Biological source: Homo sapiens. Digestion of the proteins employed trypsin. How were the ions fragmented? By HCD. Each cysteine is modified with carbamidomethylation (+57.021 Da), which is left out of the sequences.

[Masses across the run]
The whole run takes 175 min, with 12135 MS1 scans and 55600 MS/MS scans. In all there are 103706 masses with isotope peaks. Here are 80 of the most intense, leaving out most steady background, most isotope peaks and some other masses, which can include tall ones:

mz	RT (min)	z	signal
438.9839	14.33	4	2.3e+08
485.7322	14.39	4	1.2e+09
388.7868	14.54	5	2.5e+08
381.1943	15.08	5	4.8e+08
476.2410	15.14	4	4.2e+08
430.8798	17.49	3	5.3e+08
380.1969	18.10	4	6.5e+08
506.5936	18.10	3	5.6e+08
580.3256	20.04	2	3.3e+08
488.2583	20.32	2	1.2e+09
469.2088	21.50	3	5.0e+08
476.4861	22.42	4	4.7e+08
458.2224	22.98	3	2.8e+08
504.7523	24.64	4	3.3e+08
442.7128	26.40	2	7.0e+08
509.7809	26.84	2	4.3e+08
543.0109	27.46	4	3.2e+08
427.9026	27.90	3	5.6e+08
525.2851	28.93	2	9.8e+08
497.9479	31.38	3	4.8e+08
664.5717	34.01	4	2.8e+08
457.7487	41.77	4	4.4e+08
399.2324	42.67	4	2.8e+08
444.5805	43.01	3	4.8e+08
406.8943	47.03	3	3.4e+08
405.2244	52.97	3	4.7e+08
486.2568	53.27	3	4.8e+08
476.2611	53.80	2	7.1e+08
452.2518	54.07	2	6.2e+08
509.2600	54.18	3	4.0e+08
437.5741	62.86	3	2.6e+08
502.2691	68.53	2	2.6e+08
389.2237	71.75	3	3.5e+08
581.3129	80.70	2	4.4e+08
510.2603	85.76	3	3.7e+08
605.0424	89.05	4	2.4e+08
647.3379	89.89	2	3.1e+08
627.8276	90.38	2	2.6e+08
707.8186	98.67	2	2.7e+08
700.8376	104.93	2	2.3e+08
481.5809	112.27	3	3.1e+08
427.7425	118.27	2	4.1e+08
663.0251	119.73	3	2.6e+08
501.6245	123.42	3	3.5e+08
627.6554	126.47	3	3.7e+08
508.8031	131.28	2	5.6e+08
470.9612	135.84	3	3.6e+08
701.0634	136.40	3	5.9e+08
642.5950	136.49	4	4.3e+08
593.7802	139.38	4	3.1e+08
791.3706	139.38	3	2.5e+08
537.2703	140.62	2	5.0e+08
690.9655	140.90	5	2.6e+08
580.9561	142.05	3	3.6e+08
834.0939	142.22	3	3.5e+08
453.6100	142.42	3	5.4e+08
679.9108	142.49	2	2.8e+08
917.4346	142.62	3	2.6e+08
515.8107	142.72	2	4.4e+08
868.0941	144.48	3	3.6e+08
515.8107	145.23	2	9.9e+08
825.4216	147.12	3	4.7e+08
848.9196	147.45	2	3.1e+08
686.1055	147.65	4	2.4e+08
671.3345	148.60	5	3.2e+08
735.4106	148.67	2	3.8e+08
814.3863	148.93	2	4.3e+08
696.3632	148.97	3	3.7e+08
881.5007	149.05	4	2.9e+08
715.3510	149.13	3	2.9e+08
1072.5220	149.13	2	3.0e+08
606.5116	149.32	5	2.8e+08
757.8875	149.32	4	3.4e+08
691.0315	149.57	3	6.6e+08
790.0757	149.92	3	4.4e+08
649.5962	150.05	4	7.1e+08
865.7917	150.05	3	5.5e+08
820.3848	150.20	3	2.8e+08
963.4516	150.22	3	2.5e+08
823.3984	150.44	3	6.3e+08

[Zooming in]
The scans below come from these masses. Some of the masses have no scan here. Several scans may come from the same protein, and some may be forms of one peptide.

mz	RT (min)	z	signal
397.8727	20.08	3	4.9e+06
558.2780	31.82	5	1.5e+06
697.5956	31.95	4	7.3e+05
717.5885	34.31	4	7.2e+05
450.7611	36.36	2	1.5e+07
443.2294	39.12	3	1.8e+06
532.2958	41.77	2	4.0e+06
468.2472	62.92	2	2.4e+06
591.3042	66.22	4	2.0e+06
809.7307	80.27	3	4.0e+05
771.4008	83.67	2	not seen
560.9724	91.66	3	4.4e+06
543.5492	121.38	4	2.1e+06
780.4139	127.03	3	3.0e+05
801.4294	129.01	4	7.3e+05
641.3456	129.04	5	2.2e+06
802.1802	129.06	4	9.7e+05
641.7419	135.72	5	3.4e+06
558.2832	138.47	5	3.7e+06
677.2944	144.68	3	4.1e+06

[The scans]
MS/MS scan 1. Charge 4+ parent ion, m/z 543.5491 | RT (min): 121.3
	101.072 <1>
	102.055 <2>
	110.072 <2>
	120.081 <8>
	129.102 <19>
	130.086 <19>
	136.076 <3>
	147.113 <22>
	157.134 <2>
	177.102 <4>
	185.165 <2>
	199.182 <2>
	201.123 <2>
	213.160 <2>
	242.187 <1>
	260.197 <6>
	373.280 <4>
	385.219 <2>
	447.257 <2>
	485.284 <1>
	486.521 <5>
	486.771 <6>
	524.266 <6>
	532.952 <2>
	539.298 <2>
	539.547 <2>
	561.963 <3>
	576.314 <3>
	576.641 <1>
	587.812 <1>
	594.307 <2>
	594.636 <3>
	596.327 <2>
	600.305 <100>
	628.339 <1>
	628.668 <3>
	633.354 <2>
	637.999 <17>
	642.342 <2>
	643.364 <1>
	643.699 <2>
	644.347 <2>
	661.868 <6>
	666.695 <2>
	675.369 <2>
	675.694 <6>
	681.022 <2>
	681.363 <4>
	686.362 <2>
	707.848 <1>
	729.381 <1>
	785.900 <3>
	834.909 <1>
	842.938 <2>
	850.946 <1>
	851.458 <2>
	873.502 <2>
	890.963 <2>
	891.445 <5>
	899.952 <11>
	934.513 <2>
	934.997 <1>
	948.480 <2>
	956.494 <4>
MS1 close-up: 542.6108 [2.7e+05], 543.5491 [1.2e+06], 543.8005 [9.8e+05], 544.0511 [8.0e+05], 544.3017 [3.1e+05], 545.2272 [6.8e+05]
Best candidate: LDRPRFERVLGPCSDILK (probable)
From: cAMP-dependent protein kinase type I-alpha regulatory subunit (PRKAR1A, P10644)
Identified fragments:
ion	m/z
y1	147.113
y2	260.197
y3	373.280
y15(3+)	596.327
y16(4+)	486.521
b3	385.219
b11(3+)	447.257
b13(3+)	532.952
b14(3+)	561.963
b15(2+)	899.952
b15(3+)	600.305
b16(2+)	956.494
b16(3+)	637.999
b17(3+)	675.694
y1-H2O	129.102
y1-NH3	130.086
y2-H2O	242.187
b10-NH3(2+)	633.354
b11-NH3(2+)	661.868
b15-NH3(2+)	891.445
a2	201.123
int. VL-CO	185.165
int. VL	213.160
imm(E)	102.055
imm(F)	120.081
y16(4+) M+1	486.771

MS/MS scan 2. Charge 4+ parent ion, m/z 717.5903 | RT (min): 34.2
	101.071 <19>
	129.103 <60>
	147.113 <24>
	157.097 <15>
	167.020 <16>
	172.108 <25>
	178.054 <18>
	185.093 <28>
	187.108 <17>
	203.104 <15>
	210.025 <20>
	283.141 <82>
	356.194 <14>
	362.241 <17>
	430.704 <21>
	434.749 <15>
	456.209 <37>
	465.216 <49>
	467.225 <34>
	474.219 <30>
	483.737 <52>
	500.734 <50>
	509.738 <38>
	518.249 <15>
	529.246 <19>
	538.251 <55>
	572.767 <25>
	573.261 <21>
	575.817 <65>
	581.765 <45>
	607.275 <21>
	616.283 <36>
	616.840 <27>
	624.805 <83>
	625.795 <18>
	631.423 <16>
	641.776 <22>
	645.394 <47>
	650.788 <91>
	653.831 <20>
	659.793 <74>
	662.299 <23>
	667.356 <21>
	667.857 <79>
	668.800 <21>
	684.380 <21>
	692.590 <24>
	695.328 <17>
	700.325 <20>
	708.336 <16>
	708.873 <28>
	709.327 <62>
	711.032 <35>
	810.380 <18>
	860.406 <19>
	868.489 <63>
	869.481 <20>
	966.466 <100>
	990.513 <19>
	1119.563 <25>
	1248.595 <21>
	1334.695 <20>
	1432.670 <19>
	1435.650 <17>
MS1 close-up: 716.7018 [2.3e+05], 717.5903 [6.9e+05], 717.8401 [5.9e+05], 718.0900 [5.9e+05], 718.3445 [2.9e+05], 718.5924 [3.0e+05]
Best candidate: GSHVHSGPTSAGSSSVPSPGQPGS(+79.97)PSVSKK (probable)
From: Protein piccolo (PCLO, Q9Y6V0)
Identified fragments:
ion	m/z
y1	147.113
y3	362.241
y6	645.394
y9	966.466
y9(2+)	483.737
y12	1248.595
y12(2+)	624.805
y14	1432.670
b5	518.249
b7	662.299
b9	860.406
b9(2+)	430.704
b10(2+)	474.219
b11(2+)	509.738
b12(2+)	538.251
b13(2+)	581.765
b15(2+)	668.800
b16	1435.650
b18(2+)	810.380
y1-H2O	129.103
y9-H3PO4	868.489
y9-H3PO4(2+)	434.749
y12-H3PO4(2+)	575.817
y14-H3PO4	1334.695
y14-H3PO4(2+)	667.857
y14-NH3(2+)	708.336
b10-H2O(2+)	465.216
b11-H2O(2+)	500.734
b12-H2O(2+)	529.246
b13-H2O(2+)	572.767
b14-H2O(2+)	616.283
b15-H2O(2+)	659.793
b16-H2O(2+)	709.327
int. PS-CO	157.097
int. PS	185.093
int. SV	187.108
int. PGQ	283.141
int. PSPGQ	467.225
imm(Q)	101.071

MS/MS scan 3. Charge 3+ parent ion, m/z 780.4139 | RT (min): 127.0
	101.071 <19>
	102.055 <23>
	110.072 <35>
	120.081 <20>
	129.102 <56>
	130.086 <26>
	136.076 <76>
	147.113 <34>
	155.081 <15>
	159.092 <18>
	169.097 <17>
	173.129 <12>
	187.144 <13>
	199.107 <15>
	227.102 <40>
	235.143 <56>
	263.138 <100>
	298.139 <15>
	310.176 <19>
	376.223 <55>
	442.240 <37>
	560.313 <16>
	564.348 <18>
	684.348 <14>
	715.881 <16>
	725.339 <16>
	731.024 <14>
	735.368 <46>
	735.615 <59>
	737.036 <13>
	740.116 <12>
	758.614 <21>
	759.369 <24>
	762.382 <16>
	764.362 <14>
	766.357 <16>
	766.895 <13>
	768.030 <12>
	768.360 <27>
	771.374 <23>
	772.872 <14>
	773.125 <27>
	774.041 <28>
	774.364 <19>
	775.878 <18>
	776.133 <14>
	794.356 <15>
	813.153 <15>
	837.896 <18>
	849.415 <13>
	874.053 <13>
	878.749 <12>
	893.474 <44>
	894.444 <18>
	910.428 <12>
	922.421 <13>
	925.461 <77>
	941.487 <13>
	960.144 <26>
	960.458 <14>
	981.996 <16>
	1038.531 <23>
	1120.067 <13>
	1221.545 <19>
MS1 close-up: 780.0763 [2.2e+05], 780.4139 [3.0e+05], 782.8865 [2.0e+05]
Best candidate: VYLLP(+15.99)GRGQVMVVQNASAEYK selected as M+1 (uncertain); alternatively VYLLPGRGQVM(+15.99)VVQNASAEYK selected as M+1 (uncertain)
Positional isomers that this scan does not fully resolve.
From: Protein piccolo (PCLO, Q9Y6V0)
Identified fragments for the first candidate:
ion	m/z
y1	147.113
y2	310.176
y8	910.428
y14(2+)	762.382
y17(2+)	925.461
y18(2+)	981.996
y19(2+)	1038.531
y20(2+)	1120.067
b2	263.138
b3	376.223
y1-H2O	129.102
y1-NH3	130.086
y7-H2O	764.362
b18-H2O(2+)	941.487
a2	235.143
imm(Q)	101.071
imm(E)	102.055
imm(Y)	136.076

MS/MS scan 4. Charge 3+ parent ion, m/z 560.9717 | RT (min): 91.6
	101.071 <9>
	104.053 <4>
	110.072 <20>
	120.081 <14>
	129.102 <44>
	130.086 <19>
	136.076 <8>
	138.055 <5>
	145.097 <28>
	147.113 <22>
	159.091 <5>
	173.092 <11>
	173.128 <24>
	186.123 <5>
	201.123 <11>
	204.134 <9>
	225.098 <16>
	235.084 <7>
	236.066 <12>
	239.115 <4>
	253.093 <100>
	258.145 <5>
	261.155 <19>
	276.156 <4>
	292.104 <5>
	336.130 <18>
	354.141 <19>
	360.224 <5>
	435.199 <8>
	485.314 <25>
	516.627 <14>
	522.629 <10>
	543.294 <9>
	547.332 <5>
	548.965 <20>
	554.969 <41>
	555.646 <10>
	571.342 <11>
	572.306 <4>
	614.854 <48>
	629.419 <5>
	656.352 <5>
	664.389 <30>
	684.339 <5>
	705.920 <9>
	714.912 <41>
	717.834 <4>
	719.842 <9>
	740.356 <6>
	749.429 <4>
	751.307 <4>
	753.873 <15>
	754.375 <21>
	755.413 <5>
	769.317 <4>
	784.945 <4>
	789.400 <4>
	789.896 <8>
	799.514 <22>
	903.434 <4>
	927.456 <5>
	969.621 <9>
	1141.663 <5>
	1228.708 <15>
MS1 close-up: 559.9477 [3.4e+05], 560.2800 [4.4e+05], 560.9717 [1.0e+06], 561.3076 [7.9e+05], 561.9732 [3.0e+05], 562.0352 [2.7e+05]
Best candidate: DHTVSGN(+0.98)GLGIRIVGGK (secure)
From: Protein piccolo (PCLO, Q9Y6V0)
Identified fragments:
ion	m/z
y1	147.113
y2	204.134
y3	261.155
y4	360.224
y8	799.514
y10	969.621
y10(2+)	485.314
y12	1141.663
y12(2+)	571.342
y13	1228.708
y13(2+)	614.854
y14(2+)	664.389
y15(2+)	714.912
y16(3+)	522.629
b2	253.093
b3	354.141
b8	769.317
y1-H2O	129.102
y1-NH3	130.086
y2-H2O	186.123
b2-H2O	235.084
b3-H2O	336.130
b4-H2O	435.199
b8-H2O	751.307
a2	225.098
prec-H2O(3+)	554.969
int. TV-CO	173.128
int. TV	201.123
int. HT	239.115
imm(H)	110.072

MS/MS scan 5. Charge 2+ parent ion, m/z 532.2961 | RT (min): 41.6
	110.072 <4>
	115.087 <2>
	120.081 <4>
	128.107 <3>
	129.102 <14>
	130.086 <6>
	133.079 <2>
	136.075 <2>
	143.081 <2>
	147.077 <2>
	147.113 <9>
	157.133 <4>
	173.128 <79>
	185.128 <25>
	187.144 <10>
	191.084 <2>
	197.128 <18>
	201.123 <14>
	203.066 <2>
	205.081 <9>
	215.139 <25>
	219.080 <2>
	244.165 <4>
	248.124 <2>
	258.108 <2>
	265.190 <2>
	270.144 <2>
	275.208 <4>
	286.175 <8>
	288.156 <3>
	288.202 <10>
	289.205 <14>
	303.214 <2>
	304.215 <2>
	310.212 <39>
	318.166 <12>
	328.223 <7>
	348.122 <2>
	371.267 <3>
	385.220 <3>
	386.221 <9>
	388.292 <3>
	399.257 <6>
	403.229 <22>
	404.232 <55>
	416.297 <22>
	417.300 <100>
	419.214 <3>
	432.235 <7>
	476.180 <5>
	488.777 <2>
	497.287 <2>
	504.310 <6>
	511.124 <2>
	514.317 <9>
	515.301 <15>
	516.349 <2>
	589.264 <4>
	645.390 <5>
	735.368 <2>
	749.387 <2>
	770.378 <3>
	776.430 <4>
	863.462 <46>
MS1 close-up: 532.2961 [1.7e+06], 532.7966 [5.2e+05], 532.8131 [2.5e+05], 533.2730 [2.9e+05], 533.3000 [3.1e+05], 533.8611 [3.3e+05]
Best candidate: SISMEQLKK (secure)
From: Protein piccolo (PCLO, Q9Y6V0)
Identified fragments:
ion	m/z
y1	147.113
y2	275.208
y3	388.292
y4	516.349
y5	645.390
y6	776.430
y7	863.462
y7(2+)	432.235
y8(2+)	488.777
b2	201.123
b3	288.156
y1-H2O	129.102
y1-NH3	130.086
y3-NH3	371.267
b3-H2O	270.144
a2	173.128
int. SME	348.122
int. SMEQ	476.180

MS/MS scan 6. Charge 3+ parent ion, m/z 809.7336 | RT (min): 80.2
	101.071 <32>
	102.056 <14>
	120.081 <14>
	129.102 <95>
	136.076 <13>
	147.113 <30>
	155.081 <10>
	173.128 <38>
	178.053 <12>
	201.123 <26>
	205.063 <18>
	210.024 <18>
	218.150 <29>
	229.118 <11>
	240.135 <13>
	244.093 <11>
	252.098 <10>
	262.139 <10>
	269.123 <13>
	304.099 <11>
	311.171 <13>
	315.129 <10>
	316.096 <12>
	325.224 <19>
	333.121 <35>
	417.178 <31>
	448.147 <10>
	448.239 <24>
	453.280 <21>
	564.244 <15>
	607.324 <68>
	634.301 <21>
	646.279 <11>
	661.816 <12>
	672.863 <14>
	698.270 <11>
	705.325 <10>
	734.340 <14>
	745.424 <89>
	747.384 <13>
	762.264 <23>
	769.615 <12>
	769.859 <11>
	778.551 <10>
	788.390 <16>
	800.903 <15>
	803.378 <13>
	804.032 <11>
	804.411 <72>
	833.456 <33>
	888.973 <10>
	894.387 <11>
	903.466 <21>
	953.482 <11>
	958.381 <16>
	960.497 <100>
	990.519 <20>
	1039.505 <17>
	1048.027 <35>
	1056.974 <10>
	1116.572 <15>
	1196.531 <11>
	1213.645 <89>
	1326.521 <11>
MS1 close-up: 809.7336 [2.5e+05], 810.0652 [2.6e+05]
Best candidate: M(+15.99)GQN(+0.98)GQEPVKQPGVGVGLADTEAK (secure)
From: Protein piccolo (PCLO, Q9Y6V0)
Identified fragments:
ion	m/z
y1	147.113
y2	218.150
y4	448.239
y6	634.301
y7	747.384
y8	804.411
y9	903.466
y10	960.497
y12	1116.572
y13	1213.645
y13(2+)	607.324
y17(2+)	833.456
y20(2+)	990.519
y21(2+)	1048.027
b2	205.063
b3	333.121
b4	448.147
b7	762.264
b9	958.381
b14(2+)	734.340
y1-H2O	129.102
y2-NH3	201.123
y18-H2O(2+)	888.973
y19-NH3(2+)	953.482
y21-NH3(2+)	1039.505
b3-CH4SO	269.123
b3-NH3	316.096
b7-CH4SO	698.270
b9-CH4SO	894.387
b11-H2O	1196.531
b16-H2O(2+)	803.378
prec-CH4SO(3+)	788.390
int. PG	155.081
int. QN(+0.98)	244.093
int. PGVG	311.171
int. GQE	315.129
int. PVK	325.224
int. PVKQ	453.280
imm(Q)	101.071
imm(E)	102.056

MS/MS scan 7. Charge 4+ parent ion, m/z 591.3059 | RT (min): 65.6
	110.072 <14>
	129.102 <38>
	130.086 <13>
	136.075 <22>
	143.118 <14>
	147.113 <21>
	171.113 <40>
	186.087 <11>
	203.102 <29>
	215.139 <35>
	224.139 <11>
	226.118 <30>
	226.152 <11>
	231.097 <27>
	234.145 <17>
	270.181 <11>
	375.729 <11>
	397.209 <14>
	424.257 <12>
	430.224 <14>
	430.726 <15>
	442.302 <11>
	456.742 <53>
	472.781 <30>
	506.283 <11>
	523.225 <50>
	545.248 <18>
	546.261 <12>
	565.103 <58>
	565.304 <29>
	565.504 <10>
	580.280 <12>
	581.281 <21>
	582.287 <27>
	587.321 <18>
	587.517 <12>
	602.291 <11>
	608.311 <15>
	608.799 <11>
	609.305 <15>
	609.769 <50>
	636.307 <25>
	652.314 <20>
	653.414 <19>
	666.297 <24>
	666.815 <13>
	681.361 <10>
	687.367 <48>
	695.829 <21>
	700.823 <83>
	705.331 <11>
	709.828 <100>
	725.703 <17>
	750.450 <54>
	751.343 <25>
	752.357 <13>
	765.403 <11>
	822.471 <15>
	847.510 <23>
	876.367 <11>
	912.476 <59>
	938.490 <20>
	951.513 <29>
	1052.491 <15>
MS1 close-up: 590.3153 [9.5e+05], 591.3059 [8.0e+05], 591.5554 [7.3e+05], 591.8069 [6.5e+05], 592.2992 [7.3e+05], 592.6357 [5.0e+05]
Best candidate: AGTRTDSREDEISPPPPNPVVK (probable)
From: cAMP-dependent protein kinase type I-alpha regulatory subunit (PRKAR1A, P10644)
Identified fragments:
ion	m/z
y1	147.113
y4	442.302
y7	750.450
y7(2+)	375.729
y8	847.510
y8(2+)	424.257
y9(2+)	472.781
b6	602.291
b10(2+)	545.248
b11(2+)	609.769
b13(2+)	709.828
y1-H2O	129.102
y1-NH3	130.086
b13-H2O(2+)	700.823

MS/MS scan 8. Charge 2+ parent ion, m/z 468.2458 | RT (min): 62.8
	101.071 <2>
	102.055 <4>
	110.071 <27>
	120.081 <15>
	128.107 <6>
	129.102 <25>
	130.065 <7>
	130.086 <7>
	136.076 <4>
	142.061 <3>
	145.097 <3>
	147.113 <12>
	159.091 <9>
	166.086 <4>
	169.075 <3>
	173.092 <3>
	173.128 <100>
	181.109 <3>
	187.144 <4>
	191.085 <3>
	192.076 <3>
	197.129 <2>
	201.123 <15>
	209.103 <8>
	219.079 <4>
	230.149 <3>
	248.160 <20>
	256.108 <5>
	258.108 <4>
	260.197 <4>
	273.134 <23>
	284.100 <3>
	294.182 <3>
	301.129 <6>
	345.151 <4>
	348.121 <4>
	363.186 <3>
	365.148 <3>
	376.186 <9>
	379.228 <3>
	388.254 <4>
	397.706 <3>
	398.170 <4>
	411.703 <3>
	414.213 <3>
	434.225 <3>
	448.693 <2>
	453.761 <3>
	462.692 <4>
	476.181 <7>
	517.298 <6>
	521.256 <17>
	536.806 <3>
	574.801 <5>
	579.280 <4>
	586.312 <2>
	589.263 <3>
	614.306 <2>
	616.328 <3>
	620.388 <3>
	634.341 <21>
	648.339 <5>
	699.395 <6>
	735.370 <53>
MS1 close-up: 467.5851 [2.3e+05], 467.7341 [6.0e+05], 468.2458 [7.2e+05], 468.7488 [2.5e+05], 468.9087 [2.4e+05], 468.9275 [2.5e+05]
Against scan 5, the neutral mass is about 128.10 Da lighter. Shared peaks include scan 5's b2 and y1. Moved by the same mass: scan 5's y3 to 260.197 (y2 here), y4 to 388.254 (y3 here), y5 to 517.298 (y4 here), y6 to 648.339 (y5 here), y7 to 735.370 (y6 here).
Best candidate: SISMEQLK (secure)
From: Protein piccolo (PCLO, Q9Y6V0)
Identified fragments:
ion	m/z
y1	147.113
y2	260.197
y3	388.254
y4	517.298
y5	648.339
y6	735.370
b2	201.123
y1-H2O	129.102
y1-NH3	130.086
a2	173.128
int. SME	348.121
int. SMEQ	476.181
imm(Q)	101.071
imm(E)	102.055
Looks chimeric with: NWLSADTK/2 at m/z 467.73, with y2 248.160, b2 301.129, y3 363.186, b3 414.213, y4 434.225, y5 521.256, y6 634.341

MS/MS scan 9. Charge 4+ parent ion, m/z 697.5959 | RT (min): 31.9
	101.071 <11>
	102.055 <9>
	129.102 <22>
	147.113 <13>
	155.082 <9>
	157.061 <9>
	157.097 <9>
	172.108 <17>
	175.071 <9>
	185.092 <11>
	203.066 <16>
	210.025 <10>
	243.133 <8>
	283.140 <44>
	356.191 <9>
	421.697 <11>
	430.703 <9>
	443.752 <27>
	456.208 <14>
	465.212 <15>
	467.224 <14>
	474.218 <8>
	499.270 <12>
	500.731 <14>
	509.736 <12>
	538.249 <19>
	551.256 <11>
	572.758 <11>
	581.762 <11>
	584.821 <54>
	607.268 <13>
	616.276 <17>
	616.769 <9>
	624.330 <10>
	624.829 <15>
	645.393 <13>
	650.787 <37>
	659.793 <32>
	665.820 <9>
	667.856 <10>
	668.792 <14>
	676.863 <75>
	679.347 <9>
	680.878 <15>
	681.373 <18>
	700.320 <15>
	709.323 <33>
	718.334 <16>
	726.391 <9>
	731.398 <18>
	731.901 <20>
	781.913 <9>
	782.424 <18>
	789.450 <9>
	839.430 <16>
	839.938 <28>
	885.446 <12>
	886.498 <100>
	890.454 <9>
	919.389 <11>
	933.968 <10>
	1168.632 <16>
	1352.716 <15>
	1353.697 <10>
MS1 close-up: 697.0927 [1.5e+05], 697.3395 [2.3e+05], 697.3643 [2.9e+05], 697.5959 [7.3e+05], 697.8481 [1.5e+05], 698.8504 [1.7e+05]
Relative to scan 2, this peptide measures about 79.98 Da lighter. The peaks in common include scan 2's b9(2+), b10(2+), b11(2+), b12(2+), b13(2+), b15(2+), y1 and y6. Shifted by that mass, divided by the ion's charge: that scan's y9 to 886.498, y9(2+) to 443.752, y12 to 1168.632, y12(2+) to 584.821, y14 to 1352.716.
Best candidate: GSHVHSGPTSAGSSSVPSPGQPGSPSVSKK (probable)
From: Protein piccolo (PCLO, Q9Y6V0)
Identified fragments:
ion	m/z
y1	147.113
y6	645.393
y8	789.450
y9	886.498
y9(2+)	443.752
y12	1168.632
y12(2+)	584.821
y14	1352.716
y14(2+)	676.863
y15(2+)	726.391
y19(2+)	885.446
b9(2+)	430.703
b10(2+)	474.218
b11(2+)	509.736
b12(2+)	538.249
b13(2+)	581.762
b15(2+)	668.792
b16(2+)	718.334
y1-H2O	129.102
y10-NH3(2+)	499.270
y14-H2O(2+)	667.856
b9-H2O(2+)	421.697
b10-H2O(2+)	465.212
b11-H2O(2+)	500.731
b13-H2O(2+)	572.758
b14-H2O(2+)	616.276
b15-H2O(2+)	659.793
b16-H2O(2+)	709.323
int. GP	155.082
int. SS-H2O	157.061
int. PS-CO	157.097
int. SS	175.071
int. PS	185.092
int. PGQ	283.140
int. PSPGQ	467.224
imm(Q)	101.071

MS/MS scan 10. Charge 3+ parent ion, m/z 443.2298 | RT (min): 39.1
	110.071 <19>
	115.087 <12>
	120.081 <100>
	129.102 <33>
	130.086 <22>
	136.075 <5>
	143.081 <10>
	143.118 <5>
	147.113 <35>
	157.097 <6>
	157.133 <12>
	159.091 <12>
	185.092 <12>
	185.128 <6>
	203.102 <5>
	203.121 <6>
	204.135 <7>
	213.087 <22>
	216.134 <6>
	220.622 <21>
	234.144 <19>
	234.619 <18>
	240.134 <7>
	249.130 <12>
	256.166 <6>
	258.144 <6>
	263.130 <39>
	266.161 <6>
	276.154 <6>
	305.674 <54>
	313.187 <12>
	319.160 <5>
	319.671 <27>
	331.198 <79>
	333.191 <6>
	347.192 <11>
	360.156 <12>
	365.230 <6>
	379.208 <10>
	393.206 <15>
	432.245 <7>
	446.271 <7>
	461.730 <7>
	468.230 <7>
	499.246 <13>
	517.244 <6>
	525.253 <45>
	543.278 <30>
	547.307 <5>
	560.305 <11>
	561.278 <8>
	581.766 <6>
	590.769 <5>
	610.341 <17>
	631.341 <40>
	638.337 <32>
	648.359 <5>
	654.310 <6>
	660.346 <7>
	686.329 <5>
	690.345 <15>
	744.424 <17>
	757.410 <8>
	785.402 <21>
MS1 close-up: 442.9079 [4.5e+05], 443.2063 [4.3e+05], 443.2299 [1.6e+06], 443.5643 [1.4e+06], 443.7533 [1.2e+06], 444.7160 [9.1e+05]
Best candidate: SRSHGIFPDPSK (secure)
From: Protein piccolo (PCLO, Q9Y6V0)
Identified fragments:
ion	m/z
y1	147.113
y2	234.144
y3	331.198
y5	543.278
y6	690.345
b4	468.230
b4(2+)	234.619
b5	525.253
b5(2+)	263.130
b6	638.337
b6(2+)	319.671
b7	785.402
b7(2+)	393.206
b9(2+)	499.246
y1-H2O	129.102
y1-NH3	130.086
y2-H2O	216.134
y3-H2O	313.187
y3-H2O(2+)	157.097
a6	610.341
a7	757.410
int. PS	185.092
int. PD	213.087
int. FPD	360.156
imm(H)	110.071
imm(F)	120.081

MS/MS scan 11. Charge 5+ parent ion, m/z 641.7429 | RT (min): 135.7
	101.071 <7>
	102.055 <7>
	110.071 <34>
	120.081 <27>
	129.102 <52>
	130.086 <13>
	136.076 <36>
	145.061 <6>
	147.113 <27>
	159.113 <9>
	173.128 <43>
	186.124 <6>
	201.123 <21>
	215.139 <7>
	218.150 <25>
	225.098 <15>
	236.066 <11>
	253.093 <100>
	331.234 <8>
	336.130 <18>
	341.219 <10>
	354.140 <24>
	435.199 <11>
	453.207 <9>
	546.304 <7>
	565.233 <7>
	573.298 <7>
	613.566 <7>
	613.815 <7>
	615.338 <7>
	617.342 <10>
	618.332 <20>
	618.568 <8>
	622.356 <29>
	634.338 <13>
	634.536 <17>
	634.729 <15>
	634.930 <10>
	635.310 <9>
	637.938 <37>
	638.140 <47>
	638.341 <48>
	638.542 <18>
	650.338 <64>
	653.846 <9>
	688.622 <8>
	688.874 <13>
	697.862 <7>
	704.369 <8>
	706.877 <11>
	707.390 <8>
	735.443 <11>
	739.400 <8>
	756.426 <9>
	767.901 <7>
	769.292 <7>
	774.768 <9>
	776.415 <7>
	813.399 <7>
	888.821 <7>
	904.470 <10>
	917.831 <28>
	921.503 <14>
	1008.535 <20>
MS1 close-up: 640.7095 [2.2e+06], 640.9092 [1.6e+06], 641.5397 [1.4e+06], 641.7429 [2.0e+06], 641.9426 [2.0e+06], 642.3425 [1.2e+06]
Best candidate: DHTVSGN(+0.98)GLGIRIVGGKEIPGHSGEIGAYIAK selected as M+1 (probable)
From: Protein piccolo (PCLO, Q9Y6V0)
Identified fragments:
ion	m/z
y1	147.113
y2	218.150
y3	331.234
y6	622.356
y7	735.443
y9	921.503
y10	1008.535
y11(2+)	573.298
y13(2+)	650.338
y14(2+)	706.877
y23(3+)	774.768
y27(3+)	888.821
y28(3+)	917.831
b2	253.093
b3	354.140
b4	453.207
b16(2+)	767.901
y1-H2O	129.102
y1-NH3	130.086
y2-NH3	201.123
y9-NH3	904.470
b3-H2O	336.130
b4-H2O	435.199
a2	225.098
prec-H2O(5+)	637.938
prec-NH3(5+)	638.140
int. SG	145.061
int. GK	186.124
int. GLGI	341.219
int. PGHSGE	565.233
imm(E)	102.055
imm(H)	110.071
imm(Y)	136.076
prec-NH3(5+) M+1	638.341
prec-NH3(5+) M+2	638.542

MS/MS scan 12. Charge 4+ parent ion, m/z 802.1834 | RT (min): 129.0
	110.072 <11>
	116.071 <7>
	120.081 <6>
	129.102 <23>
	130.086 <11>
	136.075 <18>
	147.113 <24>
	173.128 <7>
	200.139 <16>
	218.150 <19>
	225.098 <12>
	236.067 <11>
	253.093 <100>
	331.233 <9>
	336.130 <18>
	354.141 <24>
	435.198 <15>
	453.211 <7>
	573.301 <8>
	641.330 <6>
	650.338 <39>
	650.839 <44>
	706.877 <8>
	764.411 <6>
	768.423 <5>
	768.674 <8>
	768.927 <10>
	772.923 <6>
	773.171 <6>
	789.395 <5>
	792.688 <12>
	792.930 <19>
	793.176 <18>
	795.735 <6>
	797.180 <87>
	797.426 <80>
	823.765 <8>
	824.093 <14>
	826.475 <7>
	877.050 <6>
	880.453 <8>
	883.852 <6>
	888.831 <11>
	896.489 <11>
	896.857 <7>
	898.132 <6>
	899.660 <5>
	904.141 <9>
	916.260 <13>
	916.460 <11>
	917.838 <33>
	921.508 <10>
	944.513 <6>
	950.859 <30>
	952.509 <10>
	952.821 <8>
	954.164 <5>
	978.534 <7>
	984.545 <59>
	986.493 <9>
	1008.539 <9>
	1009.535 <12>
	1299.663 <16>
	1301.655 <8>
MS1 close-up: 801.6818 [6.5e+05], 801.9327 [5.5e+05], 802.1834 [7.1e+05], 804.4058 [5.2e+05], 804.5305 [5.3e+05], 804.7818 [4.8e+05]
Best candidate: DHTVSGNGLGIRIVGGKEIPGHSGEIGAYIAK selected as M+3 (probable)
From: Protein piccolo (PCLO, Q9Y6V0)
Identified fragments:
ion	m/z
y1	147.113
y2	218.150
y3	331.233
y9	921.508
y10	1008.539
y11(2+)	573.301
y13	1299.663
y13(2+)	650.338
y14(2+)	706.877
b2	253.093
b3	354.141
b4	453.211
b19(2+)	952.509
y1-H2O	129.102
y1-NH3	130.086
y2-H2O	200.139
y13-H2O(2+)	641.330
b3-H2O	336.130
b4-H2O	435.198
a2	225.098
prec-NH3(4+)	797.180
imm(H)	110.072
imm(Y)	136.075
y13(2+) M+1	650.839
prec-NH3(4+) M+1	797.426
y10 M+1	1009.535

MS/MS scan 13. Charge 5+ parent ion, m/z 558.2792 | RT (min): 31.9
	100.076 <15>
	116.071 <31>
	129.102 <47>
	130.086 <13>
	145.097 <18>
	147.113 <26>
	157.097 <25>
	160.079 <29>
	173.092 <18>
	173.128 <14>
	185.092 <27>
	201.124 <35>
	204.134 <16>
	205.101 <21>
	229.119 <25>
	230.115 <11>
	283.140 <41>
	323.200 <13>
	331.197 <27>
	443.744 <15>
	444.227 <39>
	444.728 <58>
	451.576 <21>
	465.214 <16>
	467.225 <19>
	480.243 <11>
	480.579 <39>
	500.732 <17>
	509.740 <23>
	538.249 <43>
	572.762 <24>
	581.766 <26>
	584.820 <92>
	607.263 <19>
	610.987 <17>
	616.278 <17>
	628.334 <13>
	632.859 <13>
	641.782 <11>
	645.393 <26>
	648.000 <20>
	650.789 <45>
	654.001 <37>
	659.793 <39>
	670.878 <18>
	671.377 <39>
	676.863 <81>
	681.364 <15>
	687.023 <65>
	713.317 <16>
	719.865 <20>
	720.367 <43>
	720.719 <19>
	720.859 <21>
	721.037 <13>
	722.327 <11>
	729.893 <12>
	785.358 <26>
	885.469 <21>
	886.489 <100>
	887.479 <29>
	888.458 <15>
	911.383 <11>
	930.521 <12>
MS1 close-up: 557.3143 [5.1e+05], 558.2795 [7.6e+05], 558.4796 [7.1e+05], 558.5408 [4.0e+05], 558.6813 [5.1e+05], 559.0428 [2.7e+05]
The same neutral mass as scan 9, in a different charge state and at about the same time. Shared peaks include scan 9's b11(2+), b12(2+), b13(2+), y1, y6, y12(2+) and y14(2+).
Best candidate: GSHVHSGPTSAGSSSVPSPGQPGSPSVSKK (probable)
From: Protein piccolo (PCLO, Q9Y6V0)
Identified fragments:
ion	m/z
y1	147.113
y6	645.393
y6(2+)	323.200
y12(2+)	584.820
y13(2+)	628.334
y14(2+)	676.863
y14(3+)	451.576
b11(2+)	509.740
b12(2+)	538.249
b13(2+)	581.766
y1-H2O	129.102
y1-NH3	130.086
b10-H2O(2+)	465.214
b11-H2O(2+)	500.732
b13-H2O(2+)	572.762
b14-H2O(2+)	616.278
b15-H2O(2+)	659.793
int. PGQ	283.140
int. PSPGQ	467.225

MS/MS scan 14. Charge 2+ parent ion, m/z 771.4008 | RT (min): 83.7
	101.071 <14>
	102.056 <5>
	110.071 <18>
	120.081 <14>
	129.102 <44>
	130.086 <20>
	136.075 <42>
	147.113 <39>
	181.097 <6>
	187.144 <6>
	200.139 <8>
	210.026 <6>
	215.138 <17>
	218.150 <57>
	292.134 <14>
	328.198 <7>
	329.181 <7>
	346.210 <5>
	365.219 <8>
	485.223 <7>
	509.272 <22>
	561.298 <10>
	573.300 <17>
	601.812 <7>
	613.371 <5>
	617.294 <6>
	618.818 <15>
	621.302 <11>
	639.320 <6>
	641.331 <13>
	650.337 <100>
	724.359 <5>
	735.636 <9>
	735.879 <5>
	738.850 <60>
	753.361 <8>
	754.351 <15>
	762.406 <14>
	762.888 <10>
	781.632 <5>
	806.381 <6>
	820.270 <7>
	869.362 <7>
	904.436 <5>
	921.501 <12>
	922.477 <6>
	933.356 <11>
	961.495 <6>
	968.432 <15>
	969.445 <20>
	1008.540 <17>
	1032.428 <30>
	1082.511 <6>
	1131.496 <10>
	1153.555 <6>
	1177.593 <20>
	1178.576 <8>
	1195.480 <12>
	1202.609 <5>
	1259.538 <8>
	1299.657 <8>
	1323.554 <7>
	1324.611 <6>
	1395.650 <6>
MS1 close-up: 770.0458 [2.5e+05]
Best candidate: EIPGHSGEIGAYIAK (secure)
From: Protein piccolo (PCLO, Q9Y6V0)
Identified fragments:
ion	m/z
y1	147.113
y2	218.150
y9	921.501
y10	1008.540
y11(2+)	573.300
y12	1202.609
y12(2+)	601.812
y13	1299.657
y13(2+)	650.337
b6	621.302
y1-H2O	129.102
y1-NH3	130.086
y2-H2O	200.139
y13-H2O(2+)	641.331
a1	102.056
a2	215.138
prec-NH3(2+)	762.888
imm(H)	110.071
imm(Y)	136.075

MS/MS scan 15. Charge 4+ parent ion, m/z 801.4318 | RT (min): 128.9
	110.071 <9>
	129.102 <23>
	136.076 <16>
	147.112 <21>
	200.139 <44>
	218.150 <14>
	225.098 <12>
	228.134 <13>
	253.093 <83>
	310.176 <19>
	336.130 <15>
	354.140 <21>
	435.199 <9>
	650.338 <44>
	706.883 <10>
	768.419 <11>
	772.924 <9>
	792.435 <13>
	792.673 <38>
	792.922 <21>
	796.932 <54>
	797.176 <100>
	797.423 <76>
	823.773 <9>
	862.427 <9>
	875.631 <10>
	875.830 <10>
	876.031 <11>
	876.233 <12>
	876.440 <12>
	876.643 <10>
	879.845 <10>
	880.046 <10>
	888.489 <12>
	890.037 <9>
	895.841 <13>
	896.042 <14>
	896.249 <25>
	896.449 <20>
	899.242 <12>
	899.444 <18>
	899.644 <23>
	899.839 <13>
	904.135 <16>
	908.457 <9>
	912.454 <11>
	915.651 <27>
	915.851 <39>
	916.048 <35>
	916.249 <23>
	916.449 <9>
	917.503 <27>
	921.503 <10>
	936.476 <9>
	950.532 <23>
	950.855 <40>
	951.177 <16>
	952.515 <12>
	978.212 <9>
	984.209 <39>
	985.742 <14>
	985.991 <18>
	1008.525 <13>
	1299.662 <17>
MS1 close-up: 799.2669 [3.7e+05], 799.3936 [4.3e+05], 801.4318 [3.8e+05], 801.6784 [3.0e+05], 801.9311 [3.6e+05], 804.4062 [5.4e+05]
Against scan 14, the neutral mass is about 1660.91 Da heavier. The peaks in common include scan 14's y1, y2, y9, y10, y13 and y13(2+).
Best candidate: DHTVSGNGLGIRIVGGKEIPGHSGEIGAYIAK (probable)
From: Protein piccolo (PCLO, Q9Y6V0)
Identified fragments:
ion	m/z
y1	147.112
y2	218.150
y9	921.503
y10	1008.525
y13	1299.662
y13(2+)	650.338
y14(2+)	706.883
y27(3+)	888.489
y28(3+)	917.503
y29(3+)	950.532
y30(3+)	984.209
b2	253.093
b3	354.140
b19(2+)	952.515
y1-H2O	129.102
y2-H2O	200.139
b3-H2O	336.130
b4-H2O	435.199
a2	225.098
prec-H2O(4+)	796.932
prec-NH3(4+)	797.176
int. GLG	228.134
imm(H)	110.071
imm(Y)	136.076
prec-NH3(4+) M+1	797.423

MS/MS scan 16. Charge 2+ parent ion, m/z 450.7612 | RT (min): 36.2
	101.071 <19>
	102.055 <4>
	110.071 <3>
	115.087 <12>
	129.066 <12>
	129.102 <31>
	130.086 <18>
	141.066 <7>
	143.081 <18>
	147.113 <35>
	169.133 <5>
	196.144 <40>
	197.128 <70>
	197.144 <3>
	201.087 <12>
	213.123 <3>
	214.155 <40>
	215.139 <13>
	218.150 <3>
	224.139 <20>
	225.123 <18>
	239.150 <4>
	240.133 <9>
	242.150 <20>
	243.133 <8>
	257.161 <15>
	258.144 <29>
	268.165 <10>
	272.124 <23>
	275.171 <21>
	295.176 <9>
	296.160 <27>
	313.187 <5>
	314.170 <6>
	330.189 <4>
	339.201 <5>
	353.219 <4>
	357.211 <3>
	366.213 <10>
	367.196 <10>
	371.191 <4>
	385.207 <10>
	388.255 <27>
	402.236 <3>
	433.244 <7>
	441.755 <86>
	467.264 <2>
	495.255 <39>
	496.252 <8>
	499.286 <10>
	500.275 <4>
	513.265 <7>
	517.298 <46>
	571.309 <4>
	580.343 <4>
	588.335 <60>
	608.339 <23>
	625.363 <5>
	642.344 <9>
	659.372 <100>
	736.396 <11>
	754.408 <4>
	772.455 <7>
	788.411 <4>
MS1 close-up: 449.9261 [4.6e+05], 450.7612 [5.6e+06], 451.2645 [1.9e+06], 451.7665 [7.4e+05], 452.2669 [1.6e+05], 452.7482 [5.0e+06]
Best candidate: QLAAELQK (secure)
From: Protein piccolo (PCLO, Q9Y6V0)
Identified fragments:
ion	m/z
y1	147.113
y2	275.171
y3	388.255
y4	517.298
y5	588.335
y6	659.372
y6(2+)	330.189
y7	772.455
b2	242.150
b3	313.187
b5	513.265
b7	754.408
y1-H2O	129.102
y1-NH3	130.086
y2-H2O	257.161
y2-NH3	258.144
y4-H2O	499.286
y4-NH3	500.275
y5-NH3	571.309
y6-NH3	642.344
b2-H2O	224.139
b2-NH3	225.123
b3-H2O	295.176
b3-NH3	296.160
b4-H2O	366.213
b4-NH3	367.196
b5-H2O	495.255
b6-H2O	608.339
b7-H2O	736.396
a1	101.071
a2	214.155
prec-H2O(2+)	441.755
int. AA-CO	115.087
int. AA	143.081
int. AE	201.087
int. EL-CO	215.139
int. EL	243.133
int. AAE	272.124
int. AEL	314.170
int. ELQ	371.191
int. LAAE	385.207
imm(E)	102.055

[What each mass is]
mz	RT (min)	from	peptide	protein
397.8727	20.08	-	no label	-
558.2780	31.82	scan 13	GSHVHSGPTSAGSSSVPSPGQPGSPSVSKK	PCLO
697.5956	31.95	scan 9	GSHVHSGPTSAGSSSVPSPGQPGSPSVSKK	PCLO
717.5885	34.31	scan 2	GSHVHSGPTSAGSSSVPSPGQPGS(+79.97)PSVSKK	PCLO
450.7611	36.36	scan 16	QLAAELQK	PCLO
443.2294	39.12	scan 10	SRSHGIFPDPSK	PCLO
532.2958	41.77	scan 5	SISMEQLKK	PCLO
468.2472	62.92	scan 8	SISMEQLK	PCLO
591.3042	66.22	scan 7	AGTRTDSREDEISPPPPNPVVK	PRKAR1A
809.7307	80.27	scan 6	M(+15.99)GQN(+0.98)GQEPVKQPGVGVGLADTEAK	PCLO
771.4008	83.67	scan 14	EIPGHSGEIGAYIAK	PCLO
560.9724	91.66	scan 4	DHTVSGN(+0.98)GLGIRIVGGK	PCLO
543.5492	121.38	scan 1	LDRPRFERVLGPCSDILK	PRKAR1A
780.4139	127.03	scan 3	VYLLP(+15.99)GRGQVMVVQNASAEYK selected as M+1 (site uncertain)	PCLO
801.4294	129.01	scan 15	DHTVSGNGLGIRIVGGKEIPGHSGEIGAYIAK	PCLO
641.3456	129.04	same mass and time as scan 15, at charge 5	DHTVSGNGLGIRIVGGKEIPGHSGEIGAYIAK	PCLO
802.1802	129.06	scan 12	DHTVSGNGLGIRIVGGKEIPGHSGEIGAYIAK selected as M+3	PCLO
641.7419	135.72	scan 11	DHTVSGN(+0.98)GLGIRIVGGKEIPGHSGEIGAYIAK selected as M+1	PCLO
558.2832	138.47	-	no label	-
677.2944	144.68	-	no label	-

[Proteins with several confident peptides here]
- Scans 1 and 7: 2 peptides of cAMP-dependent protein kinase type I-alpha regulatory subunit (PRKAR1A, P10644). These scans cover residues 71-92 and 350-367 of its 381 residues.
- Scans 2, 3, 4, 5, 6, 8, 9, 10, 11, 12, 13, 14, 15 and 16: 10 peptides of Protein piccolo (PCLO, Q9Y6V0). These scans cover residues 4505-4536, 4623-4630, 4647-4676, 4734-4754, 4776-4784, 4854-4865 and 4981-5004 of its 5142 residues.